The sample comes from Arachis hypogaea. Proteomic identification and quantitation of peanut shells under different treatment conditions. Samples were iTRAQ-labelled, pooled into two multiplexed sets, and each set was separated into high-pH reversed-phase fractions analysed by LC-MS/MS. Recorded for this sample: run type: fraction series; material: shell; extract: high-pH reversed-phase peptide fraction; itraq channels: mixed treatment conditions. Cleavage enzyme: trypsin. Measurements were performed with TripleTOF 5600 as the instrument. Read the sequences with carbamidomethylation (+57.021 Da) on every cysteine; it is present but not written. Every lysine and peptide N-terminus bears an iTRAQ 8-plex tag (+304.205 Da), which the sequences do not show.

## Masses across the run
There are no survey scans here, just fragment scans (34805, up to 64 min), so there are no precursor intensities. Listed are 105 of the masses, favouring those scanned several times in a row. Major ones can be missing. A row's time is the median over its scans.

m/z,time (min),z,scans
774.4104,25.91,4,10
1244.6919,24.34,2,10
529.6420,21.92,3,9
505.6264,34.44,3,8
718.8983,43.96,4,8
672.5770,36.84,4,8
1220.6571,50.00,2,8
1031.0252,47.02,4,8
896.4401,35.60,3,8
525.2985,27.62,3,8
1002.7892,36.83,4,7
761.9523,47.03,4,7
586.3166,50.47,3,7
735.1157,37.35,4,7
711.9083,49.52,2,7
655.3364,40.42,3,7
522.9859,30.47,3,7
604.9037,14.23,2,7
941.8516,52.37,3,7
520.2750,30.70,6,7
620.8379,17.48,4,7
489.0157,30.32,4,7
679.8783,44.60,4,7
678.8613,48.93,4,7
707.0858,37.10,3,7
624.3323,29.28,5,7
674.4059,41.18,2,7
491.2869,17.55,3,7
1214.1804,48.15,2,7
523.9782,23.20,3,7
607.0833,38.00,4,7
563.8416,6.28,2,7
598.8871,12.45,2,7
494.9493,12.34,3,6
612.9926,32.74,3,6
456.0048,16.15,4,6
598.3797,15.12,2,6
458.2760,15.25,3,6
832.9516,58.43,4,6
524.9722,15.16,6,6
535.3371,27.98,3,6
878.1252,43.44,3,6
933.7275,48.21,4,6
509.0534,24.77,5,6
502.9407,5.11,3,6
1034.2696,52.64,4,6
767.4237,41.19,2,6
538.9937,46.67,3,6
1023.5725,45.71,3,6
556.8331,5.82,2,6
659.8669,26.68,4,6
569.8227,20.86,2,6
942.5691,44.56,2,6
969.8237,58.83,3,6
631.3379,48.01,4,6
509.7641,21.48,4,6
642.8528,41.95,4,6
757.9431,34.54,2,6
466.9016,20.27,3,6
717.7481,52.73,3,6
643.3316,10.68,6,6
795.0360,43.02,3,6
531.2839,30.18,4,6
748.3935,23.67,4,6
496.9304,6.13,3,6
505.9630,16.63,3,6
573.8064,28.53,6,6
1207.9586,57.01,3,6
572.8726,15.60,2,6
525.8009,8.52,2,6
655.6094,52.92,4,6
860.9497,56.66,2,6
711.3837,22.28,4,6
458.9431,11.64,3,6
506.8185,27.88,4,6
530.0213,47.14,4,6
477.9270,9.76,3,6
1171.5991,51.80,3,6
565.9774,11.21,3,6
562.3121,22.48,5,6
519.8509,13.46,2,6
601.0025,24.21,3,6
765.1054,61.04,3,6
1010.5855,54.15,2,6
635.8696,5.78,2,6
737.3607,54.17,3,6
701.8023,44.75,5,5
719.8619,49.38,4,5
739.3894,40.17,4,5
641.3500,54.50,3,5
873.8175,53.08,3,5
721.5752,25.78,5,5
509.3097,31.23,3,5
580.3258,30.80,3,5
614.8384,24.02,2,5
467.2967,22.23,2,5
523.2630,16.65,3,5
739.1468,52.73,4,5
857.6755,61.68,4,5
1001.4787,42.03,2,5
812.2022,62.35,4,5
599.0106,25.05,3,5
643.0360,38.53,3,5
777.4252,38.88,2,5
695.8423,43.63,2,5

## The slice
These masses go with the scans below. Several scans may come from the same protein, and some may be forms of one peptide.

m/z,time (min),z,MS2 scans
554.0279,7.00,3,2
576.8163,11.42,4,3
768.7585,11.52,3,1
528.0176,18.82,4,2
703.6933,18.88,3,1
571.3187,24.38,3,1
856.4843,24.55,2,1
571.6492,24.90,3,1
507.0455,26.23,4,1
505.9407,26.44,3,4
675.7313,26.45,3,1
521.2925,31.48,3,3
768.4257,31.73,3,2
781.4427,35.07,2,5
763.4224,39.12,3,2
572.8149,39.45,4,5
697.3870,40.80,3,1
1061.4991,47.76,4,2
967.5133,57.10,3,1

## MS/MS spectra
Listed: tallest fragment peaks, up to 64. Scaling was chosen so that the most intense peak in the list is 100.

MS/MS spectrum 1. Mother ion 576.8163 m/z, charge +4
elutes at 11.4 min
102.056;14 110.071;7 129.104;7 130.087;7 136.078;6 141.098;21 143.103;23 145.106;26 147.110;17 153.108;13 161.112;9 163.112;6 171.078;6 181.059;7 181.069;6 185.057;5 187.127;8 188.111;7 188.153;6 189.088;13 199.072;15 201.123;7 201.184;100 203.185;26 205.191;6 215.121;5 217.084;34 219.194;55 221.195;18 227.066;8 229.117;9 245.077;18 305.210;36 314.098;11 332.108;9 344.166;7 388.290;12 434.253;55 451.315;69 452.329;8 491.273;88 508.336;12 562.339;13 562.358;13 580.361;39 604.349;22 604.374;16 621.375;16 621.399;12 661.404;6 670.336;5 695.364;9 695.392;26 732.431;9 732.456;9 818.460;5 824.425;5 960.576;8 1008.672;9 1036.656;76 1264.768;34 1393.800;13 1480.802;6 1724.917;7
Interpreted peaks: {"305.21": "cleaved tag", "314.10": "int. DES-H2O", "332.11": "int. DES", "434.25": "b(1)", "451.32": "y(1)", "491.27": "b(2)", "580.36": "y(2)", "604.35": "b(3)", "695.39": "y(3)", "824.43": "y(4)", "1036.66": "b(4)", "1264.77": "b(6)", "1393.80": "b(7)", "1724.92": "b(10)"}
Best match: EGLKLDESEDEK (99%)
From: Histidine kinase/HSP90-like ATPase domain-containing protein (Ahy_A07g031110, A0A445C2X2)

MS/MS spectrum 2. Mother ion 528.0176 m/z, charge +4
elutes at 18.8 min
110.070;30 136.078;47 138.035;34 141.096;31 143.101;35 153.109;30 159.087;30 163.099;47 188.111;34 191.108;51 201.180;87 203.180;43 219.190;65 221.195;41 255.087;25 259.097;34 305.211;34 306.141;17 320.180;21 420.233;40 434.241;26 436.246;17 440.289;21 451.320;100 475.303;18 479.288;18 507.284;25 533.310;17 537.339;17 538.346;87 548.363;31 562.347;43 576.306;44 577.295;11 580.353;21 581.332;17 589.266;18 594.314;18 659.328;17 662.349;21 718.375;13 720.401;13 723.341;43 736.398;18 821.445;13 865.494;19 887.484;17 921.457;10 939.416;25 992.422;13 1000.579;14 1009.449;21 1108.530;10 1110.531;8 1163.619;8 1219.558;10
Interpreted peaks: {"136.08": "Y immonium", "305.21": "cleaved tag", "420.23": "b(1)", "451.32": "y(1)", "538.35": "y(2)", "594.31": "b(3)", "723.34": "b(4)", "887.48": "y(5)", "939.42": "b(6)", "1000.58": "y(6)"}
Best match: DSSEESAVLGYESK (99%)
From: a variant or close relative of acetyl-CoA carboxytransferase (accA1, E6Y6R8)

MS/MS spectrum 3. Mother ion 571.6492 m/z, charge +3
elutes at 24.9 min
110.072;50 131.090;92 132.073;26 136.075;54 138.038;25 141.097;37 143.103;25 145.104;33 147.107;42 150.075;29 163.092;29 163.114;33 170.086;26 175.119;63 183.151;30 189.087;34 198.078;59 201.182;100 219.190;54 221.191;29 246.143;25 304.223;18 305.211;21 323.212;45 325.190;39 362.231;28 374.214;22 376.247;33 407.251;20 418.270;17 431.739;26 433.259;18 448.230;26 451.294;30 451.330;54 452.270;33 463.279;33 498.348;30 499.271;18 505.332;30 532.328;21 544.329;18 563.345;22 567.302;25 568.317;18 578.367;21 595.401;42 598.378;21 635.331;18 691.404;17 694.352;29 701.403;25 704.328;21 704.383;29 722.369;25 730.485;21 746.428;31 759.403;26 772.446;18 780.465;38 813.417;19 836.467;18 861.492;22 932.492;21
Interpreted peaks: {"175.12": "y(1)", "305.21": "cleaved tag", "362.23": "b(1)", "463.28": "b(2)", "498.35": "y(4)", "578.37": "y(5)-NH3", "595.40": "y(5)", "635.33": "b(4)", "722.37": "b(5)", "780.47": "y(7)", "932.49": "b(7)"}
Best match: GTDGSPLNAPPLIR at M+1 (95%)
From: isoamylase (Ahy_A07g033472, A0A445C9C7)

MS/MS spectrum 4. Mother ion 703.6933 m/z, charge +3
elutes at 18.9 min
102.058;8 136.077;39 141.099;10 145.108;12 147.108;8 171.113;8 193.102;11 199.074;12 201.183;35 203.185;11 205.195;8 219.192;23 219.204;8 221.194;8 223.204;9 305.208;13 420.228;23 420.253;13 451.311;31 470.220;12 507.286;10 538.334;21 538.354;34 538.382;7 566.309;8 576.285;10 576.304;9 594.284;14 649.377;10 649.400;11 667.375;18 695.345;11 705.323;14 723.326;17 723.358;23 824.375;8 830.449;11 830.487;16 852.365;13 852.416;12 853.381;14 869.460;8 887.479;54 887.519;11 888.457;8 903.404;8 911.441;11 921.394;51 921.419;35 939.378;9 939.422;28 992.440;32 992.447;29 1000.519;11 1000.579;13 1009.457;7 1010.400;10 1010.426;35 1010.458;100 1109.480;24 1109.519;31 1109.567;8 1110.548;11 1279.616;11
The same neutral mass as scan 2, at another charge and at about the same time. The peaks in common include that scan's b(4), b(6), y(1), y(2), y(5) and y(6).
Interpreted peaks: {"136.08": "Y immonium", "171.11": "int. AV", "451.31": "y(1)", "538.35": "y(2)", "566.31": "a(3)", "576.29": "b(3)-H2O", "649.38": "y(3)-H2O", "705.32": "b(4)-H2O", "723.36": "b(4)", "830.45": "y(4)", "869.46": "y(5)-H2O", "887.48": "y(5)", "921.42": "b(6)-H2O", "939.42": "b(6)", "992.45": "b(7)-H2O", "1000.58": "y(6)", "1010.46": "b(7)", "1109.52": "b(8)", "1279.62": "b(10)"}
Best match: DSSEESAVLGYESK (99%)
From: a variant or close relative of acetyl-CoA carboxytransferase (accA1, E6Y6R8)

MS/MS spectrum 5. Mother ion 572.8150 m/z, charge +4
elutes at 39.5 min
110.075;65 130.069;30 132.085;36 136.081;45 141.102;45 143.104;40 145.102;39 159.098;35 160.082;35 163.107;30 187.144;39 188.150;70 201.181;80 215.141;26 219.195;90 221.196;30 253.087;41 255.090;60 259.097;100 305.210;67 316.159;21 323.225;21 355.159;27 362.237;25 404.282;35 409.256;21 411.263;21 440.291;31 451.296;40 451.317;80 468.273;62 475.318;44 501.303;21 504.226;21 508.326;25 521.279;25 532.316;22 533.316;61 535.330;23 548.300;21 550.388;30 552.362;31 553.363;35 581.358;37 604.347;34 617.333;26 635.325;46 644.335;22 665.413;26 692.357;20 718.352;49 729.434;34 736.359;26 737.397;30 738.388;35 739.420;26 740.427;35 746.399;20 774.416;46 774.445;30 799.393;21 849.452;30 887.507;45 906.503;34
Interpreted peaks: {"305.21": "cleaved tag", "451.32": "y(1)", "521.28": "b(2)", "535.33": "y(2)-NH3", "552.36": "y(2)", "604.35": "y(9)-H2O^2+", "635.33": "b(3)", "718.35": "b(4)-H2O", "736.36": "b(4)", "740.43": "y(4)", "849.45": "b(5)"}
Best match: TN(deam)NTLTIIDSGIGMTK (55%); alternatively TNN(deam)TLTIIDSGIGMTK (15%); alternatively another sequence or form (30%)
From: Histidine kinase/HSP90-like ATPase domain-containing protein (Ahy_A07g031110, A0A445C2X2), if the peptide is right

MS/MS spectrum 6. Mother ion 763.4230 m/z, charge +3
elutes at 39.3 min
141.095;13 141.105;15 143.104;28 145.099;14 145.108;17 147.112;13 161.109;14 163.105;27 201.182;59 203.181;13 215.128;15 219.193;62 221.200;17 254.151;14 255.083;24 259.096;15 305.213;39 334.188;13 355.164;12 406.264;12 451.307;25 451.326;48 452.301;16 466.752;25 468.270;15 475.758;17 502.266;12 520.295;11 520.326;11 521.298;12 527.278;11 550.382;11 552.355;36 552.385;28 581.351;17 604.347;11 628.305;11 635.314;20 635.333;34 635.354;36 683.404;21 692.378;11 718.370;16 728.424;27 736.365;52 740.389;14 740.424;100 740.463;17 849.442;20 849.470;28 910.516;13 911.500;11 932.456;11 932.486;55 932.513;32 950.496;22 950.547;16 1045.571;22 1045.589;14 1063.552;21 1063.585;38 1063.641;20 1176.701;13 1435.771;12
Interpreted peaks: {"305.21": "cleaved tag", "406.26": "b(1)", "451.33": "y(1)", "520.30": "b(2)", "604.35": "y(9)-H2O^2+", "635.33": "b(3)", "683.40": "y(3)", "718.37": "b(4)-H2O", "736.37": "b(4)", "740.42": "y(4)", "849.47": "b(5)", "910.52": "y(6)", "932.49": "b(6)-H2O", "950.50": "b(6)", "1045.59": "b(7)-H2O", "1063.59": "b(7)", "1176.70": "b(8)", "1435.77": "b(11)"}
Best match: TNN(deam)TLTIIDSGIGMTK (90%); alternatively TN(deam)NTLTIIDSGIGMTK (10%)
From: Histidine kinase/HSP90-like ATPase domain-containing protein (Ahy_A07g031110, A0A445C2X2)

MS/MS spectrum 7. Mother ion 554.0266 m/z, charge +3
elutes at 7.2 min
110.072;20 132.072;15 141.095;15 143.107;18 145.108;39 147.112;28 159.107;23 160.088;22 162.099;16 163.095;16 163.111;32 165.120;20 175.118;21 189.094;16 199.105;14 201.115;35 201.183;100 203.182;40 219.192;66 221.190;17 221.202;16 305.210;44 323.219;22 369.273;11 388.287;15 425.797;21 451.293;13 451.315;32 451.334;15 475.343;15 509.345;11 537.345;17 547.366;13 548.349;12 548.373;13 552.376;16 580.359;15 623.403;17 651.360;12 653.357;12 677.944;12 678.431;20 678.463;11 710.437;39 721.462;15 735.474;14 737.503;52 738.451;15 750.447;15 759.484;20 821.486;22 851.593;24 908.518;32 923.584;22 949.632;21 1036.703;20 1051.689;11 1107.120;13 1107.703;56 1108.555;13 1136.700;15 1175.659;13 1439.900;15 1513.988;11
Interpreted peaks: {"425.80": "b(2)^2+", "451.32": "y(1)", "475.34": "b(3)^2+", "552.38": "y(2)", "623.40": "y(3)", "710.44": "y(4)", "737.50": "b(1)", "1036.70": "b(4)"}
Best match: KLVSATK at M+1 (85%); alternatively another sequence or form (15%)
From: Histidine kinase/HSP90-like ATPase domain-containing protein (Ahy_A07g031110, A0A445C2X2)

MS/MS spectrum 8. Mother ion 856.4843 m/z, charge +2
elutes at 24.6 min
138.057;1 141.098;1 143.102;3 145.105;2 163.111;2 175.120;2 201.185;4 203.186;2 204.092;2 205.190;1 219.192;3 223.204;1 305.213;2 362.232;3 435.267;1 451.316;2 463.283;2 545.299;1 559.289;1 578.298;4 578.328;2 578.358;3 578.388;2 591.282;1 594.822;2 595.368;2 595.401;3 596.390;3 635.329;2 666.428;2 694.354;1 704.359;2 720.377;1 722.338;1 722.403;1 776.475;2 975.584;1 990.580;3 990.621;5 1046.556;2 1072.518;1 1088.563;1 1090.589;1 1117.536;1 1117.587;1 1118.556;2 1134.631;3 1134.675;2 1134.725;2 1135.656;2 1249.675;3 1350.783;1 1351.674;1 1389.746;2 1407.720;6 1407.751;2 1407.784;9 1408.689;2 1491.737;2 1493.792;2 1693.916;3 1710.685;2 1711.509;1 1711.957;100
Interpreted peaks: {"175.12": "y(1)", "305.21": "cleaved tag", "362.23": "b(1)", "463.28": "b(2)", "578.30": "b(3)", "578.36": "y(5)-NH3", "595.40": "y(5)", "635.33": "b(4)", "666.43": "y(6)", "704.36": "b(5)-H2O", "990.62": "y(9)", "1046.56": "b(8)", "1117.59": "b(9)", "1134.68": "y(11)", "1249.68": "y(12)", "1407.75": "b(12)-NH3"}
Best match: GTDGSPLNAPPLIR (99%)
From: isoamylase (Ahy_A07g033472, A0A445C9C7)

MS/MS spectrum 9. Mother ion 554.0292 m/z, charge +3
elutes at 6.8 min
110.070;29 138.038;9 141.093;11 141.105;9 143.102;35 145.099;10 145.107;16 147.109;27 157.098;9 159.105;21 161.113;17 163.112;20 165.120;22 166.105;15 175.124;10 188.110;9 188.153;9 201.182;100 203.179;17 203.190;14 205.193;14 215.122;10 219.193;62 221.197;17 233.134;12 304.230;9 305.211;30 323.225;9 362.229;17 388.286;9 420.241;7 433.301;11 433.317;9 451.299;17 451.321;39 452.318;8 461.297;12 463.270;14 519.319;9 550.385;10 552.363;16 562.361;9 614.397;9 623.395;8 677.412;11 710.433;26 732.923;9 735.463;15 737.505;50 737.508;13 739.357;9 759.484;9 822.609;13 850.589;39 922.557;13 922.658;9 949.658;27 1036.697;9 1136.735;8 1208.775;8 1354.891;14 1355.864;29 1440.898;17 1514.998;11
Interpreted peaks: {"305.21": "cleaved tag", "451.32": "y(1)", "552.36": "y(2)", "623.40": "y(3)", "710.43": "y(4)", "737.51": "b(1)", "822.61": "a(2)", "850.59": "b(2)", "949.66": "b(3)", "1036.70": "b(4)", "1208.78": "b(6)"}
Best match: KLVSATK at M+1 (99%)
From: Histidine kinase/HSP90-like ATPase domain-containing protein (Ahy_A07g031110, A0A445C2X2)

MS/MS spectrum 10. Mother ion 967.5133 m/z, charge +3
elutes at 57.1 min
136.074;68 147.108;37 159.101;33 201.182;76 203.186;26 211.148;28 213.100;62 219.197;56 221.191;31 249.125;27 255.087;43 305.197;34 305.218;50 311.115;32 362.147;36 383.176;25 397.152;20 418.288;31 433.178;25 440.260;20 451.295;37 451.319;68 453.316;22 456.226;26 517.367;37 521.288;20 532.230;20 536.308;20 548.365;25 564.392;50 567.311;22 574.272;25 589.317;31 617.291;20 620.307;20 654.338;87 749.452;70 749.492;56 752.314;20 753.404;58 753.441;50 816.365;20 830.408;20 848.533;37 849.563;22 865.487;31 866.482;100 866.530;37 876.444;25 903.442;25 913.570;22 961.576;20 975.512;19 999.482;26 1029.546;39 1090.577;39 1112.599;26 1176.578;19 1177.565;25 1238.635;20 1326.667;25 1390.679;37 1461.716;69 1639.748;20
Interpreted peaks: {"136.07": "Y immonium", "451.32": "y(1)", "564.39": "y(2)", "654.34": "b(3)", "749.49": "y(4)", "753.40": "b(4)", "848.53": "y(5)", "866.48": "b(5)", "1029.55": "b(6)", "1176.58": "b(7)", "1390.68": "b(9)", "1461.72": "b(10)"}
Best match: GYEVLYM(ox)VDAIDEYAVGQLK (99%)
From: Histidine kinase/HSP90-like ATPase domain-containing protein (Ahy_A07g031110, A0A445C2X2)

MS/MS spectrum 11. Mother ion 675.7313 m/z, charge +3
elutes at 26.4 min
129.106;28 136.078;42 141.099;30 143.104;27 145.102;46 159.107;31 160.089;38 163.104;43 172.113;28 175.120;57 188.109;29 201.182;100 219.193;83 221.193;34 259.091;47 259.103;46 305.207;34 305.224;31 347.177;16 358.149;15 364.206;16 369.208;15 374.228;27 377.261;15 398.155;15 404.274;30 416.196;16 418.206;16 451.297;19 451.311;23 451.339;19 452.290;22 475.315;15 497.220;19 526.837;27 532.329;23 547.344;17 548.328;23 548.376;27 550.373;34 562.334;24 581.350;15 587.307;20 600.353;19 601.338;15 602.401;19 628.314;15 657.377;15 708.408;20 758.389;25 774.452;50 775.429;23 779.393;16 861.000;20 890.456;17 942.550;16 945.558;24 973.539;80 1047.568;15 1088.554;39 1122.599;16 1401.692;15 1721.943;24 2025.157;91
Interpreted peaks: {"175.12": "y(1)", "526.84": "b(4)^2+", "601.34": "y(10)^2+", "774.45": "y(6)", "861.00": "b(10)-NH3^2+", "973.54": "y(8)", "1088.55": "y(9)"}
Best match: SKLDAQPELFIR (90%)
From: a variant or close relative of Histidine kinase/HSP90-like ATPase domain-containing protein (Ahy_A07g031110, A0A445C2X2)

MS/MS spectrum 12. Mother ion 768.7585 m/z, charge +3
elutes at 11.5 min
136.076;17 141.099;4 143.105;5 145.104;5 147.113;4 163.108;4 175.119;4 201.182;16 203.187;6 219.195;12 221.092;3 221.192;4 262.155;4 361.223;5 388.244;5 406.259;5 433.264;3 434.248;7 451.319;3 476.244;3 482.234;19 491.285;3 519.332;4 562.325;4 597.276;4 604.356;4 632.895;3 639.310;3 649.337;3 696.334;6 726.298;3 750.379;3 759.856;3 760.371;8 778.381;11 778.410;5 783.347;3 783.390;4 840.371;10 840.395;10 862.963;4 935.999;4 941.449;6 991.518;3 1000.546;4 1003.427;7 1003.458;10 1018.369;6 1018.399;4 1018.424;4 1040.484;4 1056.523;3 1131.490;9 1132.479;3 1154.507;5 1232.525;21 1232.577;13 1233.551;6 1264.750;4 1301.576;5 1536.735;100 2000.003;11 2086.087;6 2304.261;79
The same neutral mass as scan 1, in a different charge state and at about the same time. The peaks in common include that scan's b(1), b(2), b(3), b(6) and y(1).
Interpreted peaks: {"406.26": "a(1)", "434.25": "b(1)", "451.32": "y(1)", "491.29": "b(2)", "604.36": "b(3)", "632.90": "b(6)^2+", "862.96": "b(10)^2+", "936.00": "y(11)^2+", "1264.75": "b(6)", "2304.26": "precursor"}
Best match: EGLKLDESEDEK (90%)
From: Histidine kinase/HSP90-like ATPase domain-containing protein (Ahy_A07g031110, A0A445C2X2)

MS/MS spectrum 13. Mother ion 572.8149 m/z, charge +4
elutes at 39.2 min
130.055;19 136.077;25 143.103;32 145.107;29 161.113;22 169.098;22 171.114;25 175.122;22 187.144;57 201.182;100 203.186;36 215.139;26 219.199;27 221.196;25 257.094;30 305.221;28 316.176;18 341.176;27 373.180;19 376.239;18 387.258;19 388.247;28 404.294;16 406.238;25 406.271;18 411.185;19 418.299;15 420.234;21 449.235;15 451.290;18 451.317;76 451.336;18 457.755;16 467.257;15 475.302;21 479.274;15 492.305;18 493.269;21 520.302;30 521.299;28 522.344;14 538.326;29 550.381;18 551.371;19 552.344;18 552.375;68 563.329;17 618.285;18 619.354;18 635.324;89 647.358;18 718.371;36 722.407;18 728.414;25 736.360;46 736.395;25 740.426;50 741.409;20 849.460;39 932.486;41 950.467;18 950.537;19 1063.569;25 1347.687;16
Same neutral mass as scan 6, in a different charge state and at about the same time. Recurring here: that scan's b(2), b(3), b(5), y(1) and y(4).
Interpreted peaks: {"451.32": "y(1)", "492.31": "a(2)", "520.30": "b(2)", "635.32": "b(3)", "718.37": "b(4)-H2O", "740.43": "y(4)", "849.46": "b(5)"}
Best match: TNN(deam)TLTIIDSGIGMTK (80%); alternatively TN(deam)NTLTIIDSGIGMTK (5%); alternatively another sequence or form (15%)
From: Histidine kinase/HSP90-like ATPase domain-containing protein (Ahy_A07g031110, A0A445C2X2)

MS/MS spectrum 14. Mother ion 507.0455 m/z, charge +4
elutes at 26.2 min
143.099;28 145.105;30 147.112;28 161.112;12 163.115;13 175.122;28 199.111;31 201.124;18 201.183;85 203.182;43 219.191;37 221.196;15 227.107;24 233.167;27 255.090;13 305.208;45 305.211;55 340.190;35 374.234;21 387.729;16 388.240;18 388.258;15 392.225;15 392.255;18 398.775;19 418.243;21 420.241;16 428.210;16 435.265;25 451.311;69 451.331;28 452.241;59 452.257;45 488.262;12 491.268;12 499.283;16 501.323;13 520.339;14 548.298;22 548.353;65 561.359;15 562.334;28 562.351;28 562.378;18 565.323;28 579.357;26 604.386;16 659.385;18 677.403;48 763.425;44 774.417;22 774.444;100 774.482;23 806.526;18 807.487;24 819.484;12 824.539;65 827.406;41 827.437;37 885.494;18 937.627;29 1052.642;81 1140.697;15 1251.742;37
Interpreted peaks: {"175.12": "y(1)", "305.21": "cleaved tag", "387.73": "y(6)^2+", "418.24": "y(3)-NH3", "428.21": "int. LDAQ", "435.27": "y(3)", "548.35": "y(4)", "562.35": "b(5)^2+", "659.39": "y(5)-H2O", "677.40": "y(5)", "774.44": "y(6)", "806.53": "b(2)-H2O", "824.54": "b(2)", "885.49": "y(7)-NH3", "937.63": "b(3)", "1052.64": "b(4)", "1251.74": "b(6)"}
Best match: SKLDAQPELFIR (99%)
From: a variant or close relative of Histidine kinase/HSP90-like ATPase domain-containing protein (Ahy_A07g031110, A0A445C2X2)

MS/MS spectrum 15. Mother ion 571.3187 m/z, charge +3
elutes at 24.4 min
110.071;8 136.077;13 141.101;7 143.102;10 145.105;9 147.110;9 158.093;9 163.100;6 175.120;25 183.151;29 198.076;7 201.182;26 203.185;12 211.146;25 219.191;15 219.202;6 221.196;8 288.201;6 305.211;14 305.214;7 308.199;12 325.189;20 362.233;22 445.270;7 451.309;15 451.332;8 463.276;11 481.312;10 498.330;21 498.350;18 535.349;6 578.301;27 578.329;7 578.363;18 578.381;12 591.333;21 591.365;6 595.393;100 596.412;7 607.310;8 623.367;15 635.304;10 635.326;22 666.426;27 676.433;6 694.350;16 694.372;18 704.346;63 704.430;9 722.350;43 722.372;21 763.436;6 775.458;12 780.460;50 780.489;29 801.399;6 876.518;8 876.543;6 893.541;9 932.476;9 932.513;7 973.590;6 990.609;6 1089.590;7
The same neutral mass as scan 8, in a different charge state and at about the same time. The peaks in common include that scan's b(1), b(2), b(3), b(4), y(1), y(5), y(6) and y(9).
Interpreted peaks: {"158.09": "y(1)-NH3", "175.12": "y(1)", "288.20": "y(2)", "305.21": "cleaved tag", "362.23": "b(1)", "445.27": "b(2)-H2O", "463.28": "b(2)", "481.31": "y(4)-NH3", "498.35": "y(4)", "578.30": "b(3)", "578.36": "y(5)-NH3", "595.39": "y(5)", "635.33": "b(4)", "666.43": "y(6)", "704.35": "b(5)-H2O", "722.37": "b(5)", "763.44": "y(7)-NH3", "780.46": "y(7)", "801.40": "b(6)-H2O", "876.52": "y(8)-NH3", "893.54": "y(8)", "932.51": "b(7)", "973.59": "y(9)-NH3", "990.61": "y(9)"}
Best match: GTDGSPLNAPPLIR (99%)
From: isoamylase (Ahy_A07g033472, A0A445C9C7)

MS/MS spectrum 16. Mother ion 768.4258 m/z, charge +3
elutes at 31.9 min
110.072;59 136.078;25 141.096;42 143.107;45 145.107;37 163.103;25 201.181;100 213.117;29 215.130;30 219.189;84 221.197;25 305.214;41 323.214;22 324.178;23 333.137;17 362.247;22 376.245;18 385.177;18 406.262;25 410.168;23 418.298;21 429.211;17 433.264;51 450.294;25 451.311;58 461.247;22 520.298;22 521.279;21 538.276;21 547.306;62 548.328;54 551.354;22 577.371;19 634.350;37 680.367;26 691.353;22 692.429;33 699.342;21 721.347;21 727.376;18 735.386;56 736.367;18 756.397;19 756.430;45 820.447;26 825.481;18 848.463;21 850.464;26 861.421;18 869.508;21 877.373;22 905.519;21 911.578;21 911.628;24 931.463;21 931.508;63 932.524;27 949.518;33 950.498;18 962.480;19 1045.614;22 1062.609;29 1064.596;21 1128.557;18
Interpreted peaks: {"305.21": "cleaved tag", "406.26": "b(1)", "451.31": "y(1)", "520.30": "b(2)", "634.35": "b(3)", "735.39": "b(4)", "756.43": "y(4)", "848.46": "b(5)", "869.51": "y(5)", "931.51": "b(6)-H2O", "949.52": "b(6)", "1062.61": "b(7)"}
Best match: TNNTLTIIDSGIGM(ox)TK (99%)
From: Histidine kinase/HSP90-like ATPase domain-containing protein (Ahy_A07g031110, A0A445C2X2)

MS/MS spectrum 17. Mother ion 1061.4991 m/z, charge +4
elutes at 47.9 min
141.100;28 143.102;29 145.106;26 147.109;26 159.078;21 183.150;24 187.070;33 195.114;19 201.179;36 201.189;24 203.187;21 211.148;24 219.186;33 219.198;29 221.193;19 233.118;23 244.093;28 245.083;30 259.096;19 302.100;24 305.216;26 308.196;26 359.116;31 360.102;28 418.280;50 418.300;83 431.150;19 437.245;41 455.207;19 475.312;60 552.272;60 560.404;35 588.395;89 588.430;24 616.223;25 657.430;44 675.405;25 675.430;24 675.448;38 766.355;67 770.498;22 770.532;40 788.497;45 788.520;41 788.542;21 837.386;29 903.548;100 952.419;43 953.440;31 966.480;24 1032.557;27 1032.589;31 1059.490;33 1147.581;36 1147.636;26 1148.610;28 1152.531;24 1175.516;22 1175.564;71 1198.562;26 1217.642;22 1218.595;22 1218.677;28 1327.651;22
Interpreted peaks: {"233.12": "y(2)", "244.09": "int. DAG", "302.10": "int. DAD", "305.22": "cleaved tag", "308.20": "int. PPL", "360.10": "int. DED", "418.30": "b(1)", "475.31": "b(2)", "552.27": "int. PPLED", "560.40": "a(3)", "588.40": "b(3)", "657.43": "b(4)-H2O", "675.43": "b(4)", "770.50": "b(5)-H2O", "788.52": "b(5)", "903.55": "b(6)", "1032.59": "b(7)", "1147.64": "b(8)", "1175.56": "y(19)^2+", "1327.65": "y(9)"}
Best match: LGLSIDEDAGDADADMPPLEDVDADAEGSKMEEVD (90%)
From: Histidine kinase/HSP90-like ATPase domain-containing protein (Ahy_A07g031110, A0A445C2X2)

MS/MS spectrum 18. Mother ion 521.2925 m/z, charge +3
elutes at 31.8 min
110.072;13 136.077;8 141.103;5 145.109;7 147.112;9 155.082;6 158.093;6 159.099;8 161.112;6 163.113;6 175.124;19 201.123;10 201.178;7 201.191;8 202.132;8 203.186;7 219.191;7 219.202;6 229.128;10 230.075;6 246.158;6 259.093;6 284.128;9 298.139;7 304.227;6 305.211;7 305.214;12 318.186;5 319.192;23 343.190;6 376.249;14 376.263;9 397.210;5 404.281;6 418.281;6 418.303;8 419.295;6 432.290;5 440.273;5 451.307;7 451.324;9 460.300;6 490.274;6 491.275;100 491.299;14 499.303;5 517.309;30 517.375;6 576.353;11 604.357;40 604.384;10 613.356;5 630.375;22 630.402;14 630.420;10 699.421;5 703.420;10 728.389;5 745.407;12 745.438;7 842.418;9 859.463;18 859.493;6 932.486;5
Interpreted peaks: {"158.09": "y(1)-NH3", "229.13": "y(2)-NH3", "230.08": "int. NN(deam)", "246.16": "y(2)", "305.21": "cleaved tag", "376.25": "b(1)", "491.28": "b(2)", "499.30": "y(5)-H2O", "517.31": "y(5)", "604.36": "b(3)", "613.36": "y(6)-NH3", "630.40": "y(6)", "703.42": "b(4)", "728.39": "y(7)-NH3", "745.41": "y(7)", "859.46": "y(8)", "932.49": "b(6)"}
Best match: ADLVNN(deam)LGTIAR (95%)
From: Histidine kinase/HSP90-like ATPase domain-containing protein (Ahy_A07g031110, A0A445C2X2)

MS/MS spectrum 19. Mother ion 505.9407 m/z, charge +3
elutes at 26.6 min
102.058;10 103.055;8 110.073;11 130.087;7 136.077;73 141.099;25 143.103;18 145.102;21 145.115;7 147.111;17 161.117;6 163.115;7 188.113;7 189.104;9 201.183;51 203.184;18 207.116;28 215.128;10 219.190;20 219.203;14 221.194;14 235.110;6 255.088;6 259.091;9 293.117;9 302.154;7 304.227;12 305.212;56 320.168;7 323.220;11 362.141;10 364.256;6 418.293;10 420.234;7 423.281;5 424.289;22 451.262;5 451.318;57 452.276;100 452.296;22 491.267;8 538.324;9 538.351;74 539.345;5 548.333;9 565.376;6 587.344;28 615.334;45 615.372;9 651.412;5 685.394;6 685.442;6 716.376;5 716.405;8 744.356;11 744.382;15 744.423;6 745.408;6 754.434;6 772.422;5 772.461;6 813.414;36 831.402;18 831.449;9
Interpreted peaks: {"136.08": "Y immonium", "305.21": "cleaved tag", "424.29": "a(1)", "451.32": "y(1)", "452.28": "b(1)", "538.35": "y(2)", "587.34": "a(2)", "615.33": "b(2)", "716.41": "a(3)", "744.38": "b(3)", "754.43": "y(4)-H2O", "772.46": "y(4)", "813.41": "b(4)-H2O"}
Best match: FYESFSK (65%); alternatively another sequence or form (35%)
From: a variant or close relative of Histidine kinase/HSP90-like ATPase domain-containing protein (Ahy_A07g031110, A0A445C2X2), if the peptide is right

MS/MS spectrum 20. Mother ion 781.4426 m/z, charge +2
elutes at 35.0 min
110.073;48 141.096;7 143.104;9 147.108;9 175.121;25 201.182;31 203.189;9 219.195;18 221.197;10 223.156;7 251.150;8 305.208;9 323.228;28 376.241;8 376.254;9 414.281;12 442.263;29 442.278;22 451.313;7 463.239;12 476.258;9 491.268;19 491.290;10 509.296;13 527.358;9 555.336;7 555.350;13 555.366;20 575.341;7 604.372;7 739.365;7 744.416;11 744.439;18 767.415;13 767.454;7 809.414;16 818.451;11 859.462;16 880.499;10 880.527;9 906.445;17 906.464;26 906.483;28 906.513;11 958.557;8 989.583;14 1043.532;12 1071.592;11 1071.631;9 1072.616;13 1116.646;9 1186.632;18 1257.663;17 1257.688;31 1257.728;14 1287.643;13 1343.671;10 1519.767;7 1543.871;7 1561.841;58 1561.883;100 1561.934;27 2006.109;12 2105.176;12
The same neutral mass as scan 18, at another charge, but 3 min later. A modification may sit on another residue here, which would move the fragments between the two sites. Recurring here: that scan's b(1), b(2), b(3) and y(8).
Interpreted peaks: {"175.12": "y(1)", "376.25": "b(1)", "442.28": "y(4)-H2O", "491.27": "b(2)", "604.37": "b(3)", "744.44": "y(7)", "818.45": "b(5)", "859.46": "y(8)", "1071.63": "y(10)", "1186.63": "y(11)", "1561.88": "precursor"}
Best match: ADLVN(deam)NLGTIAR (60%); alternatively another sequence or form (40%)
From: Histidine kinase/HSP90-like ATPase domain-containing protein (Ahy_A07g031110, A0A445C2X2), if the peptide is right

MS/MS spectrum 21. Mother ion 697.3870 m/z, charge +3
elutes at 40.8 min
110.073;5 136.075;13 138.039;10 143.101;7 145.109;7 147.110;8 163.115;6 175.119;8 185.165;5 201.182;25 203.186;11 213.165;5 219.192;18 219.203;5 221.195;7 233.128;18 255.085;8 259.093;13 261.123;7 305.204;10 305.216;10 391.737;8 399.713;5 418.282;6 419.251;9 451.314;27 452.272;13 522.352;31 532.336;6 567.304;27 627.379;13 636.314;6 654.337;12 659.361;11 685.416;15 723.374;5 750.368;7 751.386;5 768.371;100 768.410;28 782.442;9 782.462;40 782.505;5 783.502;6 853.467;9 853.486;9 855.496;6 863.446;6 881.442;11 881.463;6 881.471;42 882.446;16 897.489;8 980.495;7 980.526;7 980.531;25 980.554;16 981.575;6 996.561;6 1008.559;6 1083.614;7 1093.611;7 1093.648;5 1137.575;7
Interpreted peaks: {"136.08": "Y immonium", "233.13": "int. PY-CO", "261.12": "int. PY", "391.74": "y(4)^2+", "451.31": "y(1)", "452.27": "b(1)", "522.35": "y(2)", "567.30": "b(2)", "654.34": "b(3)", "685.42": "y(3)", "750.37": "b(4)-H2O", "768.37": "b(4)", "782.46": "y(4)", "853.47": "a(5)", "863.45": "b(5)-H2O", "881.47": "b(5)", "897.49": "y(5)", "980.53": "b(6)", "996.56": "y(6)", "1093.61": "b(7)"}
Best match: FDSNIVLVDPYAK at M+1 (99%)
From: isoamylase (Ahy_A07g033472, A0A445C9C7)

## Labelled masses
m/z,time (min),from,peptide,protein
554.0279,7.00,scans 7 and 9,KLVSATK at M+1,Histidine kinase/HSP90-like ATPase domain-containing protein (A0A445C2X2)
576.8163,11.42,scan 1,EGLKLDESEDEK,Histidine kinase/HSP90-like ATPase domain-containing protein (A0A445C2X2)
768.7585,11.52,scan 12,EGLKLDESEDEK,Histidine kinase/HSP90-like ATPase domain-containing protein (A0A445C2X2)
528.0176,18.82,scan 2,DSSEESAVLGYESK,a variant or close relative of accA1
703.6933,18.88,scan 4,DSSEESAVLGYESK,a variant or close relative of accA1
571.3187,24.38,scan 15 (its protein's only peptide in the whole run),GTDGSPLNAPPLIR,isoamylase (A0A445C9C7) (rests on one peptide)
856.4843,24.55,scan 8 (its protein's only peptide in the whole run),GTDGSPLNAPPLIR,isoamylase (A0A445C9C7) (rests on one peptide)
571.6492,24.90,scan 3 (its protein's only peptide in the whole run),GTDGSPLNAPPLIR at M+1,isoamylase (A0A445C9C7) (rests on one peptide)
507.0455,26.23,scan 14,SKLDAQPELFIR,a variant or close relative of Histidine kinase/HSP90-like ATPase domain-containing protein (A0A445C2X2)
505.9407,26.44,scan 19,FYESFSK (uncertain),"a variant or close relative of Histidine kinase/HSP90-like ATPase domain-containing protein (A0A445C2X2), if the peptide is right"
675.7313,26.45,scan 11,SKLDAQPELFIR,a variant or close relative of Histidine kinase/HSP90-like ATPase domain-containing protein (A0A445C2X2)
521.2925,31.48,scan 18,ADLVNN(deam)LGTIAR,Histidine kinase/HSP90-like ATPase domain-containing protein (A0A445C2X2)
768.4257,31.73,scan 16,TNNTLTIIDSGIGM(ox)TK,Histidine kinase/HSP90-like ATPase domain-containing protein (A0A445C2X2)
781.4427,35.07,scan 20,ADLVN(deam)NLGTIAR (uncertain),"Histidine kinase/HSP90-like ATPase domain-containing protein (A0A445C2X2), if the peptide is right"
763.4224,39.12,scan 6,TNN(deam)TLTIIDSGIGMTK (site uncertain),Histidine kinase/HSP90-like ATPase domain-containing protein (A0A445C2X2)
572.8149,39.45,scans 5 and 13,TNN(deam)TLTIIDSGIGMTK (site uncertain),Histidine kinase/HSP90-like ATPase domain-containing protein (A0A445C2X2)
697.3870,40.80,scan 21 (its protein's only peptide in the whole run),FDSNIVLVDPYAK at M+1,isoamylase (A0A445C9C7) (rests on one peptide)
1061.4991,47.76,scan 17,LGLSIDEDAGDADADMPPLEDVDADAEGSKMEEVD,Histidine kinase/HSP90-like ATPase domain-containing protein (A0A445C2X2)
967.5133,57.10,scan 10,GYEVLYM(ox)VDAIDEYAVGQLK,Histidine kinase/HSP90-like ATPase domain-containing protein (A0A445C2X2)

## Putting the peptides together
- Scans 1, 6, 7, 9, 10, 11, 12, 13, 14, 16, 17 and 18: 7 peptides of Histidine kinase/HSP90-like ATPase domain-containing protein (Ahy_A07g031110, A0A445C2X2) or of its close relatives. Scans 5, 19 and 20 may belong here too.
- Scans 3, 8, 15 and 21: 2 peptides of isoamylase (Ahy_A07g033472, A0A445C9C7). These scans cover residues 199-211 and 456-469 of its 795 residues.